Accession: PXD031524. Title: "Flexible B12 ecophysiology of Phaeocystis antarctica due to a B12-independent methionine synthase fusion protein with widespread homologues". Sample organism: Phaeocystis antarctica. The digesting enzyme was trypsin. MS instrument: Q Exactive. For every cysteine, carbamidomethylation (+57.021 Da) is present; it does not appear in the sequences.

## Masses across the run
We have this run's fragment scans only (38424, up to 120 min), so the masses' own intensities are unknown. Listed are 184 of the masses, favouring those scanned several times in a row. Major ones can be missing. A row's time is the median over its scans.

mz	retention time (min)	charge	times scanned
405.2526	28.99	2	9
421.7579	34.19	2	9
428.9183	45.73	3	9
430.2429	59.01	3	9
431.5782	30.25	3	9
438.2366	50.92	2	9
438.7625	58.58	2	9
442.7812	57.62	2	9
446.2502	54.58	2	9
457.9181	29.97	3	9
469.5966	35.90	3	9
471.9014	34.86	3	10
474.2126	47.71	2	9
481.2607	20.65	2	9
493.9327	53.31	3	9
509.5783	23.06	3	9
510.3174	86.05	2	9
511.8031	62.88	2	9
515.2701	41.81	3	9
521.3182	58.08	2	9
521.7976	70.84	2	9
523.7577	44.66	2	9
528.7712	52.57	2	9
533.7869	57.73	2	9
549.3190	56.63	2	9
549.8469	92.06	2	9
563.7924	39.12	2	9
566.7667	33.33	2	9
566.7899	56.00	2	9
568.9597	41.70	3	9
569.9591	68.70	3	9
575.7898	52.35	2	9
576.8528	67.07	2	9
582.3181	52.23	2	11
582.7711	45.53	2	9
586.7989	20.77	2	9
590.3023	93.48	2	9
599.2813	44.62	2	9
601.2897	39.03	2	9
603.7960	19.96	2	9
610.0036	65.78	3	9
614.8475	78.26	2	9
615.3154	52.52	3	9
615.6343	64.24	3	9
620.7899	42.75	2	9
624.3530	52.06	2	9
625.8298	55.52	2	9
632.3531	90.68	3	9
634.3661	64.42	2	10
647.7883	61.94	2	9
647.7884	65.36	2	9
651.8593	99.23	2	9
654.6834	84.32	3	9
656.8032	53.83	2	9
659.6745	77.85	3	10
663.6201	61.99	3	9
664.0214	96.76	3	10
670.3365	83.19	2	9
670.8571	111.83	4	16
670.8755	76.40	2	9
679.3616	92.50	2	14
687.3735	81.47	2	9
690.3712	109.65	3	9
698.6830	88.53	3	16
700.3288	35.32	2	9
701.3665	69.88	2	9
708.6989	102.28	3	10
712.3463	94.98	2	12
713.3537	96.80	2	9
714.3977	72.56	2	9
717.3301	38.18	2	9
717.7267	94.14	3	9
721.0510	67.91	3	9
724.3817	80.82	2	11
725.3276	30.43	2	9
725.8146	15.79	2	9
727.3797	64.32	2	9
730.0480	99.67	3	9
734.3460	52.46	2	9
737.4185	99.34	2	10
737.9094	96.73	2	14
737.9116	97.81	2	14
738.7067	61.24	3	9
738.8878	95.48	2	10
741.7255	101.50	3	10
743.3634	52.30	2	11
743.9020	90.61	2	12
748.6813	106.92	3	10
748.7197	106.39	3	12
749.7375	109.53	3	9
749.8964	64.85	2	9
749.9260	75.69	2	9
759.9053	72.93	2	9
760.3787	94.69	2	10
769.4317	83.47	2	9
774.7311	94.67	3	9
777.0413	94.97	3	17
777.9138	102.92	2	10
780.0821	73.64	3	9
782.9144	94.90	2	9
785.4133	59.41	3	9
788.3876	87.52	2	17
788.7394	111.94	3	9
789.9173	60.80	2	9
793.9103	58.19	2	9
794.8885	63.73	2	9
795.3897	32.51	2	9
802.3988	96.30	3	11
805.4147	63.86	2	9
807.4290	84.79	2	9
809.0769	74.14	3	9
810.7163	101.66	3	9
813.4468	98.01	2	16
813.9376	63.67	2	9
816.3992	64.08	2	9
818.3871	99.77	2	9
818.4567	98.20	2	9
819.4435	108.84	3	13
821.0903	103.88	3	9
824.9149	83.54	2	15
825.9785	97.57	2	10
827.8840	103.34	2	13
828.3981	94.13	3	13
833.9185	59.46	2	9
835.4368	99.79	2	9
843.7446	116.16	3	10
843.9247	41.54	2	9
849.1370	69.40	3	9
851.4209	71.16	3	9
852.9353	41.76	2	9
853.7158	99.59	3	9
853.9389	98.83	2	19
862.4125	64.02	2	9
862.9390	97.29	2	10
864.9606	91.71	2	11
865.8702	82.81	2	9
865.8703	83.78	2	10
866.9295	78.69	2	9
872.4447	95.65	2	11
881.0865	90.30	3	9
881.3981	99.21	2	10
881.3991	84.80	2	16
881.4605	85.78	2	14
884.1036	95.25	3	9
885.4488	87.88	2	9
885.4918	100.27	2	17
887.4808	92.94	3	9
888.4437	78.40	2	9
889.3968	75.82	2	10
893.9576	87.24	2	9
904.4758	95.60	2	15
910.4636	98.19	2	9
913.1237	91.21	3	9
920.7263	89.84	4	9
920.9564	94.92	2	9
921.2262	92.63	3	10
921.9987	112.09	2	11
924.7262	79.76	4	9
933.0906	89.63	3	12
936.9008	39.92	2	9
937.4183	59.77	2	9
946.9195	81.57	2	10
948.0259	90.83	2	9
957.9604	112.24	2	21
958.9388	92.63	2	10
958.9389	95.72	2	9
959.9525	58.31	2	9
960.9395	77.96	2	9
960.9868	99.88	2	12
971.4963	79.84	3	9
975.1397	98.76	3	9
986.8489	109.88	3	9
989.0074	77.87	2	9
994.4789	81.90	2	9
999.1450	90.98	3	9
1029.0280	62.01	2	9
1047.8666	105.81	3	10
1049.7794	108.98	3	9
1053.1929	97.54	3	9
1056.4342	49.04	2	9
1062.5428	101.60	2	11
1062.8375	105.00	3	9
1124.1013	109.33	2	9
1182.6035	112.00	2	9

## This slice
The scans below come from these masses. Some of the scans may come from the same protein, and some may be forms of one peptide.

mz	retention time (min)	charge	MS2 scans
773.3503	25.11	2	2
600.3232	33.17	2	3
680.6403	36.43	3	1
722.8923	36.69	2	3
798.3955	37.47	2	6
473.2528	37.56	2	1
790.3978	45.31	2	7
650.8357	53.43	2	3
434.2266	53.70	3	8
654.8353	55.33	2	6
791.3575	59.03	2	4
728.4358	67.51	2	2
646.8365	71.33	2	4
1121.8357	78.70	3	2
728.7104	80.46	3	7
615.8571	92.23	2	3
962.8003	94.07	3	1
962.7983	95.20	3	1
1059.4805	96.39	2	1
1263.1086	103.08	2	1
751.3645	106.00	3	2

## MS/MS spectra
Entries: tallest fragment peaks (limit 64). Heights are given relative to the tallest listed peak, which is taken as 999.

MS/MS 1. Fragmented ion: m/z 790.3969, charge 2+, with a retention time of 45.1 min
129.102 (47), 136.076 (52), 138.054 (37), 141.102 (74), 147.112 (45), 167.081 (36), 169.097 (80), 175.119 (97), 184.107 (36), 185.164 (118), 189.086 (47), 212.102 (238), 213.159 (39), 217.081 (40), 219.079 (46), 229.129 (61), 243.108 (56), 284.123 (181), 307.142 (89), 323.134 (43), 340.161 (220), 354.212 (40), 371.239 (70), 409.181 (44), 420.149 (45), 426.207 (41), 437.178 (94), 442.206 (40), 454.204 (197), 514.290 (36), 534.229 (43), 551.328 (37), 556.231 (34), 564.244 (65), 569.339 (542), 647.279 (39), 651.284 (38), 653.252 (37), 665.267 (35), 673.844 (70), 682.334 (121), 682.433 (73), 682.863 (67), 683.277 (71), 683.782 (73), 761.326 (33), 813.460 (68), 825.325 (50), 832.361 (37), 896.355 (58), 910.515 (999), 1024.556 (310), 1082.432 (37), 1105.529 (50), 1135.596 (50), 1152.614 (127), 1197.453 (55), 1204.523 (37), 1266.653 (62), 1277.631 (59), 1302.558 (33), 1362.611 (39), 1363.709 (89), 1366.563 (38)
Peak labels:
  175.119 y1
  371.239 y3
  569.339 y5
  813.460 y7
  910.515 y8
  1024.556 y9
  1152.614 y10
  1266.653 y11
  1363.709 y12
  217.081 b2
  556.231 b5
  354.212 y3-NH3
  551.328 y5-H2O
  1135.596 y10-NH3
  673.844 y12-NH3 2+
  653.252 b6-NH3
  189.086 a2
  184.107 internal PN-CO
  212.102 internal PN
  243.108 internal NQ
  340.161 internal PNQ
  454.204 internal PNQN
Putative peptide: SEPNQNPMLPTPVR
Confidence: 99%
Other candidates: nothing close
Protein: C2 domain-containing protein (PANT1444_LOCUS6956, A0A7S0HGU0)

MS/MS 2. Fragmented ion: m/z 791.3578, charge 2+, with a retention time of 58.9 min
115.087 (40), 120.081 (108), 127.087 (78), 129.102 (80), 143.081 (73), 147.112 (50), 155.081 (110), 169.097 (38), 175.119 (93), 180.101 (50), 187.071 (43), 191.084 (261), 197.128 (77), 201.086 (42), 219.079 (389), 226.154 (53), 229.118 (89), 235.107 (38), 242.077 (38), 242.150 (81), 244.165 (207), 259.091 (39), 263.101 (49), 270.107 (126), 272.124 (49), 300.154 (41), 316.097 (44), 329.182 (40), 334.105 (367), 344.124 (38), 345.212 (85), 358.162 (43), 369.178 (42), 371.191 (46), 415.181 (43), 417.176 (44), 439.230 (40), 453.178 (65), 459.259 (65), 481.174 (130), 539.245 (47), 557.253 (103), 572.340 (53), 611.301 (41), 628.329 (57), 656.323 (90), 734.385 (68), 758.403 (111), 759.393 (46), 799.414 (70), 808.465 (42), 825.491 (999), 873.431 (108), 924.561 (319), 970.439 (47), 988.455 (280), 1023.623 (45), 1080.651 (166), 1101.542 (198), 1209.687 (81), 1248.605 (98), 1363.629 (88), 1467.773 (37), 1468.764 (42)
Peak labels:
  147.112 y1
  244.165 y2
  345.212 y3
  459.259 y4
  572.340 y5
  758.403 y7
  873.431 y8
  988.455 y9
  1101.542 y10
  1248.605 y11
  1363.629 y12
  219.079 b2
  334.105 b3
  481.174 b4
  129.102 y1-H2O
  226.154 y2-H2O
  371.191 y7-NH3 2+
  970.439 y9-H2O
  155.081 b2-CH4SO
  270.107 b3-CH4SO
  316.097 b3-H2O
  417.176 b4-CH4SO
  191.084 a2
  453.178 a4
  187.071 internal AD
  229.118 internal LD
  235.107 internal DF-CO
  263.101 internal DF
  300.154 internal GEL
  329.182 internal LNT
  415.181 internal DGEL
  120.081 immonium F
Putative peptide: M(ox)ADFLDDGELNTPK
Confidence: 99%
Other candidates: nothing close
Protein: C2 domain-containing protein (PANT1444_LOCUS6956, A0A7S0HGU0)

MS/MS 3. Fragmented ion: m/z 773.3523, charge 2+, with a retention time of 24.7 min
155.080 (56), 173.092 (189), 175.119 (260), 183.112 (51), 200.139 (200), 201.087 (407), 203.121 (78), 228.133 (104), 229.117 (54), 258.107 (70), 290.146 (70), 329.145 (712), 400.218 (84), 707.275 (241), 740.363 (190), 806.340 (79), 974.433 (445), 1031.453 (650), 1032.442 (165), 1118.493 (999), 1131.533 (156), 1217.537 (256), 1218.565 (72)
Peak labels:
  175.119 y1
  290.146 y2
  707.275 y5
  806.340 y6
  974.433 y8
  1031.453 y9
  1118.493 y10
  201.087 b2
  329.145 b3
  740.363 b8
  173.092 a2
  155.080 internal GP
  200.139 internal QV-CO
  228.133 internal QV
  258.107 internal EQ
Putative peptide: AEQVSGPAVCQEDR
Confidence: 99%
Other candidates: nothing close
Protein: CSD domain-containing protein (PANT1444_LOCUS5239, A0A7S0E9A9)

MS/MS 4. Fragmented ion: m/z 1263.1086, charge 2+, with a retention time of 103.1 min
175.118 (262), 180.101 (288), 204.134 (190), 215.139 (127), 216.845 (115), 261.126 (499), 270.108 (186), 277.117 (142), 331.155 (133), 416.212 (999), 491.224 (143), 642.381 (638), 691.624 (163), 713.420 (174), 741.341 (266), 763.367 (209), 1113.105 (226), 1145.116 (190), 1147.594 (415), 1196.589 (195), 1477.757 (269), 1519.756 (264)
Peak labels:
  204.134 y2
  416.212 y4
  763.367 y7
  1147.594 y11
  1519.756 y15
  261.126 b2
  270.108 internal PGD
  277.117 internal FE
Putative peptide: LM(ox)FETPGDVSGEVLATVTM(ox)VPDGK
Confidence: 90%
Other candidates: nothing close
Protein: C2 domain-containing protein (PANT1444_LOCUS6956, A0A7S0HGU0)

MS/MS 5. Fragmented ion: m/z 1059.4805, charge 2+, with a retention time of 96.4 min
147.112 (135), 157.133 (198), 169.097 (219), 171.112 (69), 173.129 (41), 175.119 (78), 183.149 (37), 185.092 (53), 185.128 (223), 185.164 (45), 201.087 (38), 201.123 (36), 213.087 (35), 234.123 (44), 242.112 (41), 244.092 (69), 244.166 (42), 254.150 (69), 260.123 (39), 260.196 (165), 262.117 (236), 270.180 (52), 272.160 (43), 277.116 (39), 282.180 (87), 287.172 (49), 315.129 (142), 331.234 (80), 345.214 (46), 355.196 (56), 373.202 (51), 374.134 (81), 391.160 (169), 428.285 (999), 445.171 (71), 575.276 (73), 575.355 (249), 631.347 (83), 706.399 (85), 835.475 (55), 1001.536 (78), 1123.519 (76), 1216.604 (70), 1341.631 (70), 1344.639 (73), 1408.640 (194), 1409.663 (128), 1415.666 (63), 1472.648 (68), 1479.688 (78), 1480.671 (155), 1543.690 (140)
Peak labels:
  147.112 y1
  260.196 y2
  331.234 y3
  428.285 y4
  575.355 y5
  706.399 y6
  1472.648 y12
  1543.690 y13
  185.128 b2
  575.276 b5
  1408.640 y12-CH4SO
  1479.688 y13-CH4SO
  157.133 a2
  169.097 internal PA
  201.087 internal EA
  234.123 internal FN-CO
  244.092 internal NE
  262.117 internal FN
  282.180 internal PAI
  315.129 internal NEA
  391.160 internal FNE
Putative peptide: ALFNEAM(ox)DDM(ox)ELMFPAIK
Confidence: 45%
Other candidates: ALFNEAMDDM(ox)ELM(ox)FPAIK 35%; ALFNEAM(ox)DDMELM(ox)FPAIK 20%
Protein: C2 domain-containing protein (PANT1444_LOCUS6956, A0A7S0HGU0)

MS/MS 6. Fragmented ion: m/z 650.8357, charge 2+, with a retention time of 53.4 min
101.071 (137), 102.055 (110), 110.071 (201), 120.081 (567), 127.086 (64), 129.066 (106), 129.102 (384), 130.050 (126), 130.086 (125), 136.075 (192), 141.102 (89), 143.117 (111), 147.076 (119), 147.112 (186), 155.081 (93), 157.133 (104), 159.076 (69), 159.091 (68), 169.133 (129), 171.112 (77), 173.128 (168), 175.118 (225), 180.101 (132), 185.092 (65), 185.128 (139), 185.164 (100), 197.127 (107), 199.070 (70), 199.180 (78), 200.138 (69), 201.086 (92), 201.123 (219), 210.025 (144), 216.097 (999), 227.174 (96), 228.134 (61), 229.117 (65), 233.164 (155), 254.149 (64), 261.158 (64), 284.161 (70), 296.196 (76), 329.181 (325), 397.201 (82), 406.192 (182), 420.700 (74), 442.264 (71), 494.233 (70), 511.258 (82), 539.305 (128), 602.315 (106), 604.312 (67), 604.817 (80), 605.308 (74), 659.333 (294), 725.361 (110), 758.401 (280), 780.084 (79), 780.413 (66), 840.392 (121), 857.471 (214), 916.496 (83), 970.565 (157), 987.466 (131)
Peak labels:
  175.118 y1
  539.305 y5
  725.361 y7
  840.392 y8
  420.700 y8 2+
  987.466 y9
  494.233 y9 2+
  201.123 b2
  296.196 b3-H2O
  173.128 a2
  228.134 internal VGA
  110.071 immonium H
  120.081 immonium F
Putative peptide: ISIFDADHVGAR
Confidence: 99%
Other candidates: nothing close
Protein: C2 domain-containing protein (PANT1444_LOCUS6956, A0A7S0HGU0)
Probable co-eluting peptide: TNILVVGPVSGDK, charge 2, m/z 649.87; its peaks: y1 147.112, b2 216.097, b3 329.181, y4 406.192, b4 442.264, y6 602.315, y7 659.333, y8 758.401, y9 857.471

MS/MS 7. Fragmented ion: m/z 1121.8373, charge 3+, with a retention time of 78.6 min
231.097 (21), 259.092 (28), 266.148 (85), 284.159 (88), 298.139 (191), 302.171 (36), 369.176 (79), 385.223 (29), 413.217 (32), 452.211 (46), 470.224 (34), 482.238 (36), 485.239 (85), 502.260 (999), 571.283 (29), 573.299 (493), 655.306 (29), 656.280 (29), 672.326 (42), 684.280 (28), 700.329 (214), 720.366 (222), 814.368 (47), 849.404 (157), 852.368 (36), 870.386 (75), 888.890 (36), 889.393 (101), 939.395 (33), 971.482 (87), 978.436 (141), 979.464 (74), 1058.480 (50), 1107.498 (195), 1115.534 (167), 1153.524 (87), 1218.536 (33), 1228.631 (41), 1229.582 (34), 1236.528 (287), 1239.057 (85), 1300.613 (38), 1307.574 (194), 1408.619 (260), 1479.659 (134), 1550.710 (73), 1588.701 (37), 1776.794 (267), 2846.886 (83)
Peak labels:
  502.260 y4
  573.299 y5
  720.366 y6
  849.404 y7
  978.436 y8
  1107.498 y9
  1236.528 y10
  1307.574 y11
  1408.619 y12
  1479.659 y13
  1550.710 y14
  1776.794 y16
  888.890 y16 2+
  302.171 b3
  1153.524 b12
  1300.613 b13
  485.239 y4-NH3
  1218.536 y10-H2O
  284.159 b3-H2O
  870.386 b9-H2O
  231.097 internal TE
  259.092 internal EE
  266.148 internal PPA
  298.139 internal AEP
  369.176 internal PEAA
  413.217 internal PPAF
  470.224 internal PEAAT
  571.283 internal PPAFSA
Putative peptide: TISVEDEGGPPAFSAEPEAATAEEEEFAPTER
Confidence: 90%
Other candidates: nothing close
Protein: EF-hand domain-containing protein (PANT1444_LOCUS5091, A0A7S0E816)

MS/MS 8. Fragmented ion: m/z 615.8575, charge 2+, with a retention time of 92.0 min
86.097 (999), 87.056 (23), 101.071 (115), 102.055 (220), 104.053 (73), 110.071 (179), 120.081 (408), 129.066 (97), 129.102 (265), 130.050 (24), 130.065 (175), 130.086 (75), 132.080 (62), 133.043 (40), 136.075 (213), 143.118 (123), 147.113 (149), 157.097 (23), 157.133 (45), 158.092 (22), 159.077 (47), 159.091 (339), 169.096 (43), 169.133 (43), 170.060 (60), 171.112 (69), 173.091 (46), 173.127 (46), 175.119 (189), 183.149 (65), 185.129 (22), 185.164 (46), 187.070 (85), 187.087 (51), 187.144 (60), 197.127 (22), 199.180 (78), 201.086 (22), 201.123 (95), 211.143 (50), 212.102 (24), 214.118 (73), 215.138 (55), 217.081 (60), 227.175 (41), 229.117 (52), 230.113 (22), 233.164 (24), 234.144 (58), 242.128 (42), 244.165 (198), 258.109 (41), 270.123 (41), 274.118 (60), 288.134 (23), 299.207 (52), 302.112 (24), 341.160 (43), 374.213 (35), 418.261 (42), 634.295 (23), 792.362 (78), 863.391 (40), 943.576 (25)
Peak labels:
  147.113 y1
  234.144 y2
  418.261 y4
  943.576 y9
  288.134 b2
  129.102 y1-H2O
  130.086 y1-NH3
  270.123 b2-H2O
  341.160 b3-H2O
  86.097 immonium L/I
  102.055 immonium E
  159.091 immonium W
Putative peptide: WTAVELLALSK
Confidence: 90%
Other candidates: nothing close
Protein: C2 domain-containing protein (PANT1444_LOCUS6956, A0A7S0HGU0)

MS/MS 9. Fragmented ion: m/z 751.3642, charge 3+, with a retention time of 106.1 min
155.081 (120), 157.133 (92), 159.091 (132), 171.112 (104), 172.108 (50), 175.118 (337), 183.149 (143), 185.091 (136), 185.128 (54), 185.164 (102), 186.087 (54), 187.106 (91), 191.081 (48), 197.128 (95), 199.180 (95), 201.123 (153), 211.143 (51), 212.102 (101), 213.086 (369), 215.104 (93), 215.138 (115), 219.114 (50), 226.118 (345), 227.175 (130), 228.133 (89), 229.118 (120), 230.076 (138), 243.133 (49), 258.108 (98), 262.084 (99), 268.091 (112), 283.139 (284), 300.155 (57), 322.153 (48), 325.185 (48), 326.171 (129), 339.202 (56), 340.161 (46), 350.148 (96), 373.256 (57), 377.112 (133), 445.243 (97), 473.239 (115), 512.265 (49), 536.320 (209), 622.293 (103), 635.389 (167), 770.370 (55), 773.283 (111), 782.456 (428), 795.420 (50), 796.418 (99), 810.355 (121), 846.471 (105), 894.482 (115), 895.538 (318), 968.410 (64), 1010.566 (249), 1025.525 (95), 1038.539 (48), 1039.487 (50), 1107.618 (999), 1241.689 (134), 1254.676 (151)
Peak labels:
  175.118 y1
  373.256 y3
  536.320 y4
  635.389 y5
  782.456 y6
  895.538 y7
  1010.566 y8
  1107.618 y9
  1254.676 y10
  377.112 b3
  773.283 b8
  262.084 a2
  212.102 internal GGP
  283.139 internal PGQ
  326.171 internal PDI
  340.161 internal PGQG
  473.239 internal FPDI
Putative peptide: ECSPGQGGPQFPDIFVYVVR
Confidence: 99%
Other candidates: nothing close
Protein: C2 domain-containing protein (PANT1444_LOCUS6956, A0A7S0HGU0)

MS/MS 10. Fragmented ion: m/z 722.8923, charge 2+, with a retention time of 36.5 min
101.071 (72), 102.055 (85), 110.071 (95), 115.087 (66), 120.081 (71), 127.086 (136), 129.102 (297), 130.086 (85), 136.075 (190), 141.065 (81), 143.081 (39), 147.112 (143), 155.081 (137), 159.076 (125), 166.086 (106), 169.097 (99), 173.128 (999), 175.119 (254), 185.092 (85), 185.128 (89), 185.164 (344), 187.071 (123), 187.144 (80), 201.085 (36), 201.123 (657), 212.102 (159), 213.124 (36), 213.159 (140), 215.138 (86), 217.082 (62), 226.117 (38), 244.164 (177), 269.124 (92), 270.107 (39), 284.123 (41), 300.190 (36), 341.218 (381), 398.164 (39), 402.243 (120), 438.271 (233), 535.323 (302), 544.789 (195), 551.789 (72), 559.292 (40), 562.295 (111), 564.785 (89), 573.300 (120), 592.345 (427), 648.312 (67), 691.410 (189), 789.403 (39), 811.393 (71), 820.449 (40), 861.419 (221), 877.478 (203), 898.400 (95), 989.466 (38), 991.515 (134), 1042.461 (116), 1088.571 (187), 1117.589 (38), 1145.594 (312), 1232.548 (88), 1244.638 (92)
Peak labels:
  147.112 y1
  244.164 y2
  341.218 y3
  438.271 y4
  535.323 y5
  592.345 y6
  691.410 y7
  820.449 y8
  877.478 y9
  991.515 y10
  1088.571 y11
  544.789 y11 2+
  1145.594 y12
  573.300 y12 2+
  201.123 b2
  300.190 b3
  129.102 y1-H2O
  130.086 y1-NH3
  564.785 y12-NH3 2+
  173.128 a2
  127.086 internal GP-CO
  155.081 internal GP
  159.076 internal GE-CO
  185.164 internal IV-CO
  187.071 internal GE
  212.102 internal PN
  213.159 internal IV
  269.124 internal GPN
  398.164 internal PNGE
  102.055 immonium E
Putative peptide: SIVGPNGEVGPPPPK
Confidence: 99%
Other candidates: nothing close
Protein: EF-hand domain-containing protein (PANT1444_LOCUS5091, A0A7S0E816)

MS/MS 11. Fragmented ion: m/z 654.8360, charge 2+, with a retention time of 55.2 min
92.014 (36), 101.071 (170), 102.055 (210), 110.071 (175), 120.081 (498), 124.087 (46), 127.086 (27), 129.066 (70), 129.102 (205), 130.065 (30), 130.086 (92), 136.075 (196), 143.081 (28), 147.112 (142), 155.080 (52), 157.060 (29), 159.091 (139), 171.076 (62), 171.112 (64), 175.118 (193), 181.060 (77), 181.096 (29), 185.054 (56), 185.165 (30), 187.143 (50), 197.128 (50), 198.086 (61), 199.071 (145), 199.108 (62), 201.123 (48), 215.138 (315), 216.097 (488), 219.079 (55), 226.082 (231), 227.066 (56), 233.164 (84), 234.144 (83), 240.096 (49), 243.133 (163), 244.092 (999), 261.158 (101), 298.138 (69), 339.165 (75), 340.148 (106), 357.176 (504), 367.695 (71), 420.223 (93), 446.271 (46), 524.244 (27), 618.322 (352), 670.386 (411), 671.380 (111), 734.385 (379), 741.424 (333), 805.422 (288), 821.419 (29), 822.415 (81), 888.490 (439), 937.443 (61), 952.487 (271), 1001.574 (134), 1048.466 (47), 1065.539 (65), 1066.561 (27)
Peak labels:
  175.118 y1
  734.385 y6
  367.695 y6 2+
  805.422 y7
  952.487 y8
  244.092 b2
  357.176 b3
  670.386 y6-CH4SO
  741.424 y7-CH4SO
  888.490 y8-CH4SO
  1001.574 y9-CH4SO
  226.082 b2-H2O
  227.066 b2-NH3
  339.165 b3-H2O
  340.148 b3-NH3
  216.097 a2
  171.112 internal PT-CO
  181.096 internal PT-H2O
  187.143 internal TL-CO
  197.128 internal TL-H2O
  199.108 internal PT
  215.138 internal TL
  233.164 internal LF-CO
  243.133 internal EL
  261.158 internal LF
  102.055 immonium E
  120.081 immonium F
Putative peptide: NELFAPTM(ox)TLR
Confidence: 99%
Other candidates: nothing close
Protein: C2 domain-containing protein (PANT1444_LOCUS6956, A0A7S0HGU0)

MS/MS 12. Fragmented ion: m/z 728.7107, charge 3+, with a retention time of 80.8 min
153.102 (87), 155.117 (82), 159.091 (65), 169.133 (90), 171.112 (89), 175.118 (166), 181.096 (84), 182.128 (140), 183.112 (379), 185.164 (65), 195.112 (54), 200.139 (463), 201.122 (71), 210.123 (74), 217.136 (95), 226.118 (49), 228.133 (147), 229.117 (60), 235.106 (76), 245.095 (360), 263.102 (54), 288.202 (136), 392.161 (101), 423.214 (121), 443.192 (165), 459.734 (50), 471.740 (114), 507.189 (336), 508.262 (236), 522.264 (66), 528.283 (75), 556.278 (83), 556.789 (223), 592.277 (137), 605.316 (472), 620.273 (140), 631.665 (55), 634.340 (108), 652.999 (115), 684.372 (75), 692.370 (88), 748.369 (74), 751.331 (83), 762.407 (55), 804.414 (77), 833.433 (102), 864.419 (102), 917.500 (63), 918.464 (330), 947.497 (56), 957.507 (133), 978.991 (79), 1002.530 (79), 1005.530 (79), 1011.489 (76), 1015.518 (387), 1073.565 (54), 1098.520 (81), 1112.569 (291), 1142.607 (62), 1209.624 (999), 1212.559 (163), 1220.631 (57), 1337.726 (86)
Peak labels:
  175.118 y1
  288.202 y2
  692.370 y5
  918.464 y7
  459.734 y7 2+
  1015.518 y8
  508.262 y8 2+
  1112.569 y9
  556.789 y9 2+
  1209.624 y10
  605.316 y10 2+
  1337.726 y11
  978.991 y16 2+
  652.999 y16 3+
  228.133 b2
  210.123 b2-H2O
  200.139 a2
  195.112 internal PP
  201.122 internal DI-CO
  229.117 internal DI
  235.106 internal FD-CO
  245.095 internal PM(ox)
  263.102 internal FD
  392.161 internal PM(ox)F
  507.189 internal PM(ox)FD
  620.273 internal PM(ox)FDI
  748.369 internal PM(ox)FDIK
Putative peptide: QVPM(ox)FDIKPPPPEQFELR
Confidence: 99%
Other candidates: nothing close
Protein: C2 domain-containing protein (PANT1444_LOCUS6956, A0A7S0HGU0)

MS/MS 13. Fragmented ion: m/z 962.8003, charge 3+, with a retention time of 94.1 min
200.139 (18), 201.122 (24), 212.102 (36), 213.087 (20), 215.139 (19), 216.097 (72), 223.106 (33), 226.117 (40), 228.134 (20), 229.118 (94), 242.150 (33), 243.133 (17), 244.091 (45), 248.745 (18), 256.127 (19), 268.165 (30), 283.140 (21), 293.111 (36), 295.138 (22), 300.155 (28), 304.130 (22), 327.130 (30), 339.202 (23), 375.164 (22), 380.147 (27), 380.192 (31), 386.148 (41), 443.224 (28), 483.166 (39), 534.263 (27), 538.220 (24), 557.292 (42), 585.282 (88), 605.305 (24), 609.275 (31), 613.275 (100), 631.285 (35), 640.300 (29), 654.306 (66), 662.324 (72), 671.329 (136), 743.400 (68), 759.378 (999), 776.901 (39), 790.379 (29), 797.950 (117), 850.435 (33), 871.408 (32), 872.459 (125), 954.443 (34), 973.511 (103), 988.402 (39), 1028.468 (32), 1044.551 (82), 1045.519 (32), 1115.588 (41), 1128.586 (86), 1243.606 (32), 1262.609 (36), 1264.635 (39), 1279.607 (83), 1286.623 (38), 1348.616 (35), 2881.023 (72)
Peak labels:
  534.263 y4
  605.305 y5
  662.324 y6
  759.378 y7
  380.192 y7 2+
  872.459 y8
  973.511 y9
  1044.551 y10
  1115.588 y11
  229.118 b2
  557.292 b5
  671.329 b6
  1279.607 b11
  654.306 b6-NH3
  1028.468 b9-NH3
  1348.616 b12-H2O
  201.122 a2
  200.139 internal NL-CO
  212.102 internal NP
  215.139 internal TI
  216.097 internal TN
  226.117 internal PGA
  228.134 internal NL
  243.133 internal EL
  268.165 internal IPG
  293.111 internal YE
  327.130 internal YY
  339.202 internal IPGA
  375.164 internal PNY
  380.147 internal SYE
  386.148 internal PGAC
  443.224 internal TNLN
  613.275 internal PGACNL
Putative peptide: VETNLNPNYYASYELAATIPGACNLK
Confidence: 90%
Other candidates: nothing close
Protein: C2 domain-containing protein (PANT1444_LOCUS6956, A0A7S0HGU0)

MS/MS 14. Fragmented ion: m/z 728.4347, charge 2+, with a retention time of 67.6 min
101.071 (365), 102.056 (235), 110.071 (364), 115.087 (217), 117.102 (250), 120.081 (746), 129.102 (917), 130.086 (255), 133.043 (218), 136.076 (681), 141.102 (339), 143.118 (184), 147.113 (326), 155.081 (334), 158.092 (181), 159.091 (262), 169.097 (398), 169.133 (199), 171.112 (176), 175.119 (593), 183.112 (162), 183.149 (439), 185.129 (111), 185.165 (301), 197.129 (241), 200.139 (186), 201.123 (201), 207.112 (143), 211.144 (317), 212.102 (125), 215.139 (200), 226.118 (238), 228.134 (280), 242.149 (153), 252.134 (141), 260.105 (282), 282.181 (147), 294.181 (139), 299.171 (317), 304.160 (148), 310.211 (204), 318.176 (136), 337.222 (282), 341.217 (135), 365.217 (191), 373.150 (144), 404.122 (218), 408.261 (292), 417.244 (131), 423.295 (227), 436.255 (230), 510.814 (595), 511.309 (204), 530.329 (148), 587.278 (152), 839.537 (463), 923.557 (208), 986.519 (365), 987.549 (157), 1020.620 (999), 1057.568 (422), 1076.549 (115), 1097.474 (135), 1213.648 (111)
Peak labels:
  175.119 y1
  923.557 y9
  1020.620 y10
  510.814 y10 2+
  169.097 b2
  226.118 b3
  436.255 b5
  158.092 y1-NH3
  141.102 a2
  408.261 a5
  252.134 internal PGP
  294.181 internal PPV
  365.217 internal PGPL
Putative peptide: APGPLPPVPVGVTVR
Confidence: 90%
Other candidates: nothing close
Protein: BSD domain-containing protein (PANT1444_LOCUS10374, A0A7S0ELI8)

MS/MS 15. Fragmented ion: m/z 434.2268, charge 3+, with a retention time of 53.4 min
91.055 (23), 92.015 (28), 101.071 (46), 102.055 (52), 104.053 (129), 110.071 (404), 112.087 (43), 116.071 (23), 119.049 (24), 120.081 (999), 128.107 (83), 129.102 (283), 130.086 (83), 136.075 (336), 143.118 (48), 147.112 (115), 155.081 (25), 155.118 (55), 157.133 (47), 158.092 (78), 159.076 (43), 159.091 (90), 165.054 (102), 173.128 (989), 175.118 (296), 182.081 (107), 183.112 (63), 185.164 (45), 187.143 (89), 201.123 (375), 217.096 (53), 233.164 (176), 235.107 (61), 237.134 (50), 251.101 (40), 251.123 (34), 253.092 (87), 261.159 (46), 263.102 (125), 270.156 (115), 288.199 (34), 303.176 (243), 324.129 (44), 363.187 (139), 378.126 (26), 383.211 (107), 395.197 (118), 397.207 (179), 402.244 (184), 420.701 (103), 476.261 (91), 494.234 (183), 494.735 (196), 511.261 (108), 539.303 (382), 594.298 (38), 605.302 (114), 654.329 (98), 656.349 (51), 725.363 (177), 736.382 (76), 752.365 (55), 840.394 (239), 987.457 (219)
Same neutral mass as scan 6, at another charge and at about the same time. Shared peaks include that scan's b2, y1, y5, y7, y8, y8 2+, y9 and y9 2+.
Peak labels:
  175.118 y1
  303.176 y3
  402.244 y4
  539.303 y5
  270.156 y5 2+
  654.329 y6
  725.363 y7
  363.187 y7 2+
  840.394 y8
  420.701 y8 2+
  987.457 y9
  494.234 y9 2+
  201.123 b2
  158.092 y1-NH3
  183.112 b2-H2O
  173.128 a2
  233.164 internal IF-CO
  235.107 internal FD-CO
  237.134 internal HV
  253.092 internal DH
  261.159 internal IF
  263.102 internal FD
  324.129 internal ADH
  110.071 immonium H
  112.087 immonium R-NH3
  120.081 immonium F
  494.735 y9 2+ M+1
Putative peptide: ISIFDADHVGAR
Confidence: 99%
Other candidates: nothing close
Protein: C2 domain-containing protein (PANT1444_LOCUS6956, A0A7S0HGU0)

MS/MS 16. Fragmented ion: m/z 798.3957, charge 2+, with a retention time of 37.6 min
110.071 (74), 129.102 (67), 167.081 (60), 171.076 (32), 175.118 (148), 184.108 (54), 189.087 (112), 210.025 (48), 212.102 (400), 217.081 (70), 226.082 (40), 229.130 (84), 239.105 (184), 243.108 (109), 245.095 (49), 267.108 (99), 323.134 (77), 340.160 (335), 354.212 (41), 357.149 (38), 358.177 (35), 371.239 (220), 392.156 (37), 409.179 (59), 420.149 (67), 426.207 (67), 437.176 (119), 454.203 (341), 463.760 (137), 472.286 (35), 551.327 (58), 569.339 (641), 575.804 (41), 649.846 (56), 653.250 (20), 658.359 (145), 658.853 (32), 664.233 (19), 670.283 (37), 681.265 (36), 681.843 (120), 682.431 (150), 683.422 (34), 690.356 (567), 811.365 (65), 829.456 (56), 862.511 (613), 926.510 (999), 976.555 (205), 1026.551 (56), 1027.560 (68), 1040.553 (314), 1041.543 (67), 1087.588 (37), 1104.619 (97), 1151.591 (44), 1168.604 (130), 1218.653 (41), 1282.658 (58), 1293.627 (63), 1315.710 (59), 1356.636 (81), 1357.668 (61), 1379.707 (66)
Compared with scan 1, this peptide measures about 16.00 Da heavier. Shared peaks include that scan's b2, y1, y3 and y5. Shifted by that mass: scan 1's y7 to 829.456, y8 to 926.510, y9 to 1040.553, y10 to 1168.604, y11 to 1282.658.
Peak labels:
  175.118 y1
  371.239 y3
  472.286 y4
  569.339 y5
  829.456 y7
  926.510 y8
  463.760 y8 2+
  1040.553 y9
  1168.604 y10
  1282.658 y11
  1379.707 y12
  690.356 y12 2+
  217.081 b2
  670.283 b6
  354.212 y3-NH3
  551.327 y5-H2O
  862.511 y8-CH4SO
  976.555 y9-CH4SO
  1104.619 y10-CH4SO
  1151.591 y10-NH3
  575.804 y10-H2O 2+
  1218.653 y11-CH4SO
  1315.710 y12-CH4SO
  658.359 y12-CH4SO 2+
  681.843 y12-NH3 2+
  653.250 b6-NH3
  1357.668 b13-CH4SO
  189.087 a2
  184.108 internal PN-CO
  212.102 internal PN
  243.108 internal NQ
  245.095 internal PM(ox)
  340.160 internal PNQ
  357.149 internal NQN
  358.177 internal PM(ox)L
  454.203 internal PNQN
Putative peptide: SEPNQNPM(ox)LPTPVR
Confidence: 99%
Other candidates: nothing close
Protein: C2 domain-containing protein (PANT1444_LOCUS6956, A0A7S0HGU0)

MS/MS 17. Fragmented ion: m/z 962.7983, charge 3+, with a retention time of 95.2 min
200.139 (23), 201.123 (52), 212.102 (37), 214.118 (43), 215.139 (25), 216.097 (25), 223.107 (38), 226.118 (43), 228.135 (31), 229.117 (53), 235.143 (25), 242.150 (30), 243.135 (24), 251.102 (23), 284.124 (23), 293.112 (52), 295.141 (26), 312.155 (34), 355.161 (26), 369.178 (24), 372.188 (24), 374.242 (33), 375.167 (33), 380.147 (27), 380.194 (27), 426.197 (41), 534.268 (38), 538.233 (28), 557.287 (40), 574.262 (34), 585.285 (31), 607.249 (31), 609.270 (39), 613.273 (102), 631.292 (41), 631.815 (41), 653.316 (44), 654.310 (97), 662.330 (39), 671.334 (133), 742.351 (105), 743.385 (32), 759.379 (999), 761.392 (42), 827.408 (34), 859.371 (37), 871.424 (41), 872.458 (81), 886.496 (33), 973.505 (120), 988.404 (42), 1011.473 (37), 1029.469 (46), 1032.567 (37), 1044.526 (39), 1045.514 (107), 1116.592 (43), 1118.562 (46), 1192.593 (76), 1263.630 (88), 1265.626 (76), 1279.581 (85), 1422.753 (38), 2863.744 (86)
Same precursor as scan 13. Recurring here: scan 13's b6, b11, y4, y6, y7, y7 2+, y8 and y9.
Peak labels:
  374.242 y3
  534.268 y4
  662.330 y6
  759.379 y7
  380.194 y7 2+
  872.458 y8
  973.505 y9
  229.117 b2
  557.287 b5
  671.334 b6
  1045.514 b9
  1279.581 b11
  742.351 y7-NH3
  312.155 b3-H2O
  426.197 b4-H2O
  653.316 b6-H2O
  654.310 b6-NH3
  201.123 a2
  200.139 internal NL-CO
  212.102 internal NP
  215.139 internal TI
  216.097 internal TN
  223.107 internal SY-CO
  226.118 internal PGA
  228.135 internal NL
  243.135 internal EL
  251.102 internal SY
  293.112 internal YE
  375.167 internal PNY
  613.273 internal PGACNL
Putative peptide: VETNLNPNYYASYELAATIPGACNLK
Confidence: 90%
Other candidates: nothing close
Protein: C2 domain-containing protein (PANT1444_LOCUS6956, A0A7S0HGU0)

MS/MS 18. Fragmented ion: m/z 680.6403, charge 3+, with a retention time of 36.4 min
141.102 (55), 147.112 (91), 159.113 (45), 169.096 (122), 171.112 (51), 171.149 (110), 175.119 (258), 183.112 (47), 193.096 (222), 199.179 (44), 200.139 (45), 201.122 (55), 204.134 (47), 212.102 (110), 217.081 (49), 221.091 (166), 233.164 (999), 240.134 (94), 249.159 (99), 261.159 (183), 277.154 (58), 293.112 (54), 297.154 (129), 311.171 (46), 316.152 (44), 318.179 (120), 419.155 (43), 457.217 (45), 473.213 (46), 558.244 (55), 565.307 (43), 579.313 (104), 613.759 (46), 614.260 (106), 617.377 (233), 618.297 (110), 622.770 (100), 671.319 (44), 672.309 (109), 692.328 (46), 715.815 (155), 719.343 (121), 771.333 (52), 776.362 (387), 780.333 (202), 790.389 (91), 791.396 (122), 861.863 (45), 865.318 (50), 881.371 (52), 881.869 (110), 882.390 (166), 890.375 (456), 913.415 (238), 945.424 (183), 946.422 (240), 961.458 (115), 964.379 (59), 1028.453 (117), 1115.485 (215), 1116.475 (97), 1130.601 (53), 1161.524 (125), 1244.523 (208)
Peak labels:
  175.119 y1
  618.297 y6
  719.343 y7
  776.362 y8
  913.415 y9
  457.217 y9 2+
  1028.453 y10
  1115.485 y11
  558.244 y11 2+
  1244.523 y12
  622.770 y12 2+
  672.309 y13 2+
  715.815 y14 2+
  780.333 y15 2+
  861.863 y16 2+
  890.375 y17 2+
  261.159 b2
  318.179 b3
  613.759 y12-H2O 2+
  614.260 y12-NH3 2+
  771.333 y15-H2O 2+
  881.371 y17-H2O 2+
  881.869 y17-NH3 2+
  233.164 a2
  171.112 internal IG
  193.096 internal GY-CO
  217.081 internal ES
  221.091 internal GY
  293.112 internal YE
  316.152 internal ESV
Putative peptide: FIGYESVESDHGTGGNTNR
Confidence: 99%
Other candidates: nothing close
Protein: C2 domain-containing protein (PANT1444_LOCUS6956, A0A7S0HGU0)

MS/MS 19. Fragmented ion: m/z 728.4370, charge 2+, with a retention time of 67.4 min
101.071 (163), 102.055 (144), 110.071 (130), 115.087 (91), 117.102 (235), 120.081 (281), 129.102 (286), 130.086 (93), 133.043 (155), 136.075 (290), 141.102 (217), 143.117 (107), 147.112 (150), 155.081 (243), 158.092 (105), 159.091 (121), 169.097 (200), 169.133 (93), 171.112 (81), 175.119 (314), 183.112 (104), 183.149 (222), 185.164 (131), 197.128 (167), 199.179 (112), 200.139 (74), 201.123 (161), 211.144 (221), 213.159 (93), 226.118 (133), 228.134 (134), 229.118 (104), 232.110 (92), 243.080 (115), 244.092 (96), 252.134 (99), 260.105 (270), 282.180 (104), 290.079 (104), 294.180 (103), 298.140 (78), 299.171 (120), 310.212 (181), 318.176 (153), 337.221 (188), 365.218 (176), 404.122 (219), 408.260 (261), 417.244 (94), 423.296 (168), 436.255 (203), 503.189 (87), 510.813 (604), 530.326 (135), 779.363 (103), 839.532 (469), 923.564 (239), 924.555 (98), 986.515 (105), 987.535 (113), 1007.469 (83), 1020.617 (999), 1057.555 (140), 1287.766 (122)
The same precursor as scan 14 and at about the same time. Recurring here: scan 14's b2, b3, b5, y1, y9, y10 and y10 2+.
Peak labels:
  175.119 y1
  923.564 y9
  1020.617 y10
  510.813 y10 2+
  1287.766 y13
  169.097 b2
  226.118 b3
  436.255 b5
  158.092 y1-NH3
  141.102 a2
  408.260 a5
  252.134 internal PGP
  294.180 internal PPV
  365.218 internal PGPL
Putative peptide: APGPLPPVPVGVTVR
Confidence: 90%
Other candidates: nothing close
Protein: BSD domain-containing protein (PANT1444_LOCUS10374, A0A7S0ELI8)

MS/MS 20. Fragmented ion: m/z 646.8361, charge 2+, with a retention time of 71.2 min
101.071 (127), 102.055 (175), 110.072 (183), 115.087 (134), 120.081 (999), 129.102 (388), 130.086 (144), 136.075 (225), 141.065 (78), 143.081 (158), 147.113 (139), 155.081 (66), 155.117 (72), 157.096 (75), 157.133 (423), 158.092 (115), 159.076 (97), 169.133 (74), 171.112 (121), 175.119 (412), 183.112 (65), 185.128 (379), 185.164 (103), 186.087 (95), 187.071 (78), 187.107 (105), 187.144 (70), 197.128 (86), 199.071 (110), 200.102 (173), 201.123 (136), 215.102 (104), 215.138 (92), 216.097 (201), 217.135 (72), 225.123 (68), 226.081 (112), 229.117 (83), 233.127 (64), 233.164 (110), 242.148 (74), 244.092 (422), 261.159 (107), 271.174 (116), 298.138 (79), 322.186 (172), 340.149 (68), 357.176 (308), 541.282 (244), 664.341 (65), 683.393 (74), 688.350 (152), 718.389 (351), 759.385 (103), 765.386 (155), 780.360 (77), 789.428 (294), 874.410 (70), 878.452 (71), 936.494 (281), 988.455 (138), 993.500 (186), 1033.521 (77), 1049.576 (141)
Compared with scan 11, this peptide measures about 16.00 Da lighter. The peaks in common include that scan's b2, b3 and y1. Moved by the same mass: that scan's y6 to 718.389, y7 to 789.428, y8 to 936.494.
Peak labels:
  175.119 y1
  718.389 y6
  789.428 y7
  936.494 y8
  1049.576 y9
  244.092 b2
  357.176 b3
  158.092 y1-NH3
  271.174 y2-NH3
  226.081 b2-H2O
  340.149 b3-NH3
  216.097 a2
  102.055 immonium E
  120.081 immonium F
Putative peptide: NELFAPTMTLR
Confidence: 99%
Other candidates: nothing close
Protein: C2 domain-containing protein (PANT1444_LOCUS6956, A0A7S0HGU0)

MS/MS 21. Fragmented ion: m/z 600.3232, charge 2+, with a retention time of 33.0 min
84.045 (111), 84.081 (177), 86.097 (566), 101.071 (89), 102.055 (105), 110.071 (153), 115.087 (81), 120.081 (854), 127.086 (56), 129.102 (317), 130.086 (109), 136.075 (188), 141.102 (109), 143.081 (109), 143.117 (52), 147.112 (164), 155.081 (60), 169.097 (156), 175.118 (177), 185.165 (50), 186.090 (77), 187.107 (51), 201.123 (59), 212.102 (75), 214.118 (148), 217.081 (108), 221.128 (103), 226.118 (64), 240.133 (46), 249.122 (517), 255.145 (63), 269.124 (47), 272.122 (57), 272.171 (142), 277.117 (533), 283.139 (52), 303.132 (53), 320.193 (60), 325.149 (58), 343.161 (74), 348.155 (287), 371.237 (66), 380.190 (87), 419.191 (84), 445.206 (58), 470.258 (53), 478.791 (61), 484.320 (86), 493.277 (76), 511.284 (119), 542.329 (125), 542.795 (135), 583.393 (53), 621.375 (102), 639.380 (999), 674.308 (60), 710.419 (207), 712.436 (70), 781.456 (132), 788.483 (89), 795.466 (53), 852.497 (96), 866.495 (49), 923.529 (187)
Peak labels:
  147.112 y1
  542.329 y5
  639.380 y6
  320.193 y6 2+
  710.419 y7
  781.456 y8
  852.497 y9
  923.529 y10
  277.117 b2
  348.155 b3
  419.191 b4
  129.102 y1-H2O
  130.086 y1-NH3
  249.122 a2
  115.087 internal AA-CO
  127.086 internal PG-CO
  141.102 internal AP-CO
  143.081 internal AA
  155.081 internal PG
  169.097 internal AP
  214.118 internal AAA
  240.133 internal AAP
  272.122 internal EAA
  283.139 internal PGQ
  343.161 internal EAAA
  380.190 internal PPGQ
  493.277 internal PPGQL
  84.045 immonium E-H2O
  84.081 immonium K-NH3
  86.097 immonium L/I
  101.071 immonium Q
  102.055 immonium E
  120.081 immonium F
Putative peptide: FEAAAAPPGQLK
Confidence: 99%
Other candidates: nothing close
Protein: EF-hand domain-containing protein (PANT1444_LOCUS5091, A0A7S0E816)

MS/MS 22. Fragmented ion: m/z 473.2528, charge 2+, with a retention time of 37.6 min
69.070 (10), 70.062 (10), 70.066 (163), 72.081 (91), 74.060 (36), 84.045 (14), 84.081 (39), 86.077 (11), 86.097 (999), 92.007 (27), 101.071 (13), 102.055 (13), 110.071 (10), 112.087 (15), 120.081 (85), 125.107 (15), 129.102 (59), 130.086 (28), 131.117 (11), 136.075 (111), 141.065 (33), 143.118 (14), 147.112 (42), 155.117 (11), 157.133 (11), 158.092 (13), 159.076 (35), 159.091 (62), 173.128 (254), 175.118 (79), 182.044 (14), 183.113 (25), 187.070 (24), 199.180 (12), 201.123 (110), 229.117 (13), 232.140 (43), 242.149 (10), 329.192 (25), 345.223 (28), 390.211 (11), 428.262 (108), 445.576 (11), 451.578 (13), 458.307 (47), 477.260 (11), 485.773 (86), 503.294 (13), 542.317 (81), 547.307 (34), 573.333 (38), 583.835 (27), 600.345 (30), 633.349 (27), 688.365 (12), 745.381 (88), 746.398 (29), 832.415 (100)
Peak labels:
  175.118 y1
  232.140 y2
  345.223 y3
  458.307 y4
  573.333 y5
  688.365 y6
  745.381 y7
  832.415 y8
  201.123 b2
  158.092 y1-NH3
  183.113 b2-H2O
  173.128 a2
  229.117 internal DL
  86.097 immonium L/I
  112.087 immonium R-NH3
Putative peptide: LSGDDLIGR
Confidence: 99%
Other candidates: nothing close
Protein: C2 domain-containing protein (PANT1444_LOCUS6956, A0A7S0HGU0)

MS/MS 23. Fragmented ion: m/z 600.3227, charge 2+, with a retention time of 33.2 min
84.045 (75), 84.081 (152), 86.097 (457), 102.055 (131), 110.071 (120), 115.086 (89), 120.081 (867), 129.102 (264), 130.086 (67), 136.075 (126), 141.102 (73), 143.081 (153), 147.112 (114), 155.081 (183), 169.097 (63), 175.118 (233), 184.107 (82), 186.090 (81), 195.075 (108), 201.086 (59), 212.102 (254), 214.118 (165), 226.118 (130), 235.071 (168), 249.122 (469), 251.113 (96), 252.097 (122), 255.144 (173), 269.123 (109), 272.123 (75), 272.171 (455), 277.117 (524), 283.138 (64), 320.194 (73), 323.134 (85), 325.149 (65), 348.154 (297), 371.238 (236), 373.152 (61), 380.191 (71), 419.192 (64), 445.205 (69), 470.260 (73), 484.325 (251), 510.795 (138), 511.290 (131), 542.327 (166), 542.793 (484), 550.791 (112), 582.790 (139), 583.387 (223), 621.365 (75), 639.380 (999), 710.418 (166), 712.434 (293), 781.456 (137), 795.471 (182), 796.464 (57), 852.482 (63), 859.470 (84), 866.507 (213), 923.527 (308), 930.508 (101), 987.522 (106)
The same precursor as scan 21 and at about the same time. Shared peaks include that scan's y1, y5, y6, y6 2+, y7, y8, y9 and y10.
Peak labels:
  147.112 y1
  542.327 y5
  639.380 y6
  320.194 y6 2+
  710.418 y7
  781.456 y8
  852.482 y9
  923.527 y10
  277.117 b2
  348.154 b3
  419.192 b4
  129.102 y1-H2O
  130.086 y1-NH3
  249.122 a2
  115.086 internal AA-CO
  141.102 internal AP-CO
  143.081 internal AA
  155.081 internal PG
  169.097 internal AP
  201.086 internal EA
  214.118 internal AAA
  272.123 internal EAA
  283.138 internal PGQ
  380.191 internal PPGQ
  84.045 immonium E-H2O
  84.081 immonium K-NH3
  86.097 immonium L/I
  102.055 immonium E
  120.081 immonium F
Putative peptide: FEAAAAPPGQLK
Confidence: 99%
Other candidates: nothing close
Protein: EF-hand domain-containing protein (PANT1444_LOCUS5091, A0A7S0E816)

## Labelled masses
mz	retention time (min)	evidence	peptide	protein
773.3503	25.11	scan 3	AEQVSGPAVCQEDR	CSD domain-containing protein (A0A7S0E9A9)
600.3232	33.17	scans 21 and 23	FEAAAAPPGQLK	EF-hand domain-containing protein (A0A7S0E816)
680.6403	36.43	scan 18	FIGYESVESDHGTGGNTNR	C2 domain-containing protein (A0A7S0HGU0)
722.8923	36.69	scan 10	SIVGPNGEVGPPPPK	EF-hand domain-containing protein (A0A7S0E816)
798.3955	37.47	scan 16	SEPNQNPM(ox)LPTPVR	C2 domain-containing protein (A0A7S0HGU0)
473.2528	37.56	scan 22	LSGDDLIGR	C2 domain-containing protein (A0A7S0HGU0)
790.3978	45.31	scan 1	SEPNQNPMLPTPVR	C2 domain-containing protein (A0A7S0HGU0)
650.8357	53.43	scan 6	ISIFDADHVGAR	C2 domain-containing protein (A0A7S0HGU0)
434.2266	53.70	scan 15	ISIFDADHVGAR	C2 domain-containing protein (A0A7S0HGU0)
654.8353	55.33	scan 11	NELFAPTM(ox)TLR	C2 domain-containing protein (A0A7S0HGU0)
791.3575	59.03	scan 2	M(ox)ADFLDDGELNTPK	C2 domain-containing protein (A0A7S0HGU0)
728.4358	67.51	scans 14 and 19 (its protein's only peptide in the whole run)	APGPLPPVPVGVTVR	BSD domain-containing protein (A0A7S0ELI8) (rests on one peptide)
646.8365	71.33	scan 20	NELFAPTMTLR	C2 domain-containing protein (A0A7S0HGU0)
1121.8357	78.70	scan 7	TISVEDEGGPPAFSAEPEAATAEEEEFAPTER	EF-hand domain-containing protein (A0A7S0E816)
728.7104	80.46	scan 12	QVPM(ox)FDIKPPPPEQFELR	C2 domain-containing protein (A0A7S0HGU0)
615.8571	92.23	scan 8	WTAVELLALSK	C2 domain-containing protein (A0A7S0HGU0)
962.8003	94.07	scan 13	VETNLNPNYYASYELAATIPGACNLK	C2 domain-containing protein (A0A7S0HGU0)
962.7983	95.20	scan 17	VETNLNPNYYASYELAATIPGACNLK	C2 domain-containing protein (A0A7S0HGU0)
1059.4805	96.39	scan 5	ALFNEAM(ox)DDM(ox)ELMFPAIK (site uncertain)	C2 domain-containing protein (A0A7S0HGU0)
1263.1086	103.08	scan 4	LM(ox)FETPGDVSGEVLATVTM(ox)VPDGK	C2 domain-containing protein (A0A7S0HGU0)
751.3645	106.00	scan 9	ECSPGQGGPQFPDIFVYVVR	C2 domain-containing protein (A0A7S0HGU0)

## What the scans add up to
- Scans 1, 2, 4, 5, 6, 8, 9, 11, 12, 13, 15, 16, 17, 18, 20 and 22: 12 peptides of C2 domain-containing protein (PANT1444_LOCUS6956, A0A7S0HGU0). These scans cover residues 508-545, 555-565, 704-712, 736-759, 853-863, 946-959, 1073-1110, 1168-1185, 1213-1231 and 1407-1420 of its 1449 residues.
- Scans 7, 10, 21 and 23: 3 peptides of EF-hand domain-containing protein (PANT1444_LOCUS5091, A0A7S0E816). These scans cover residues 133-164, 212-223 and 280-294 of its 301 residues.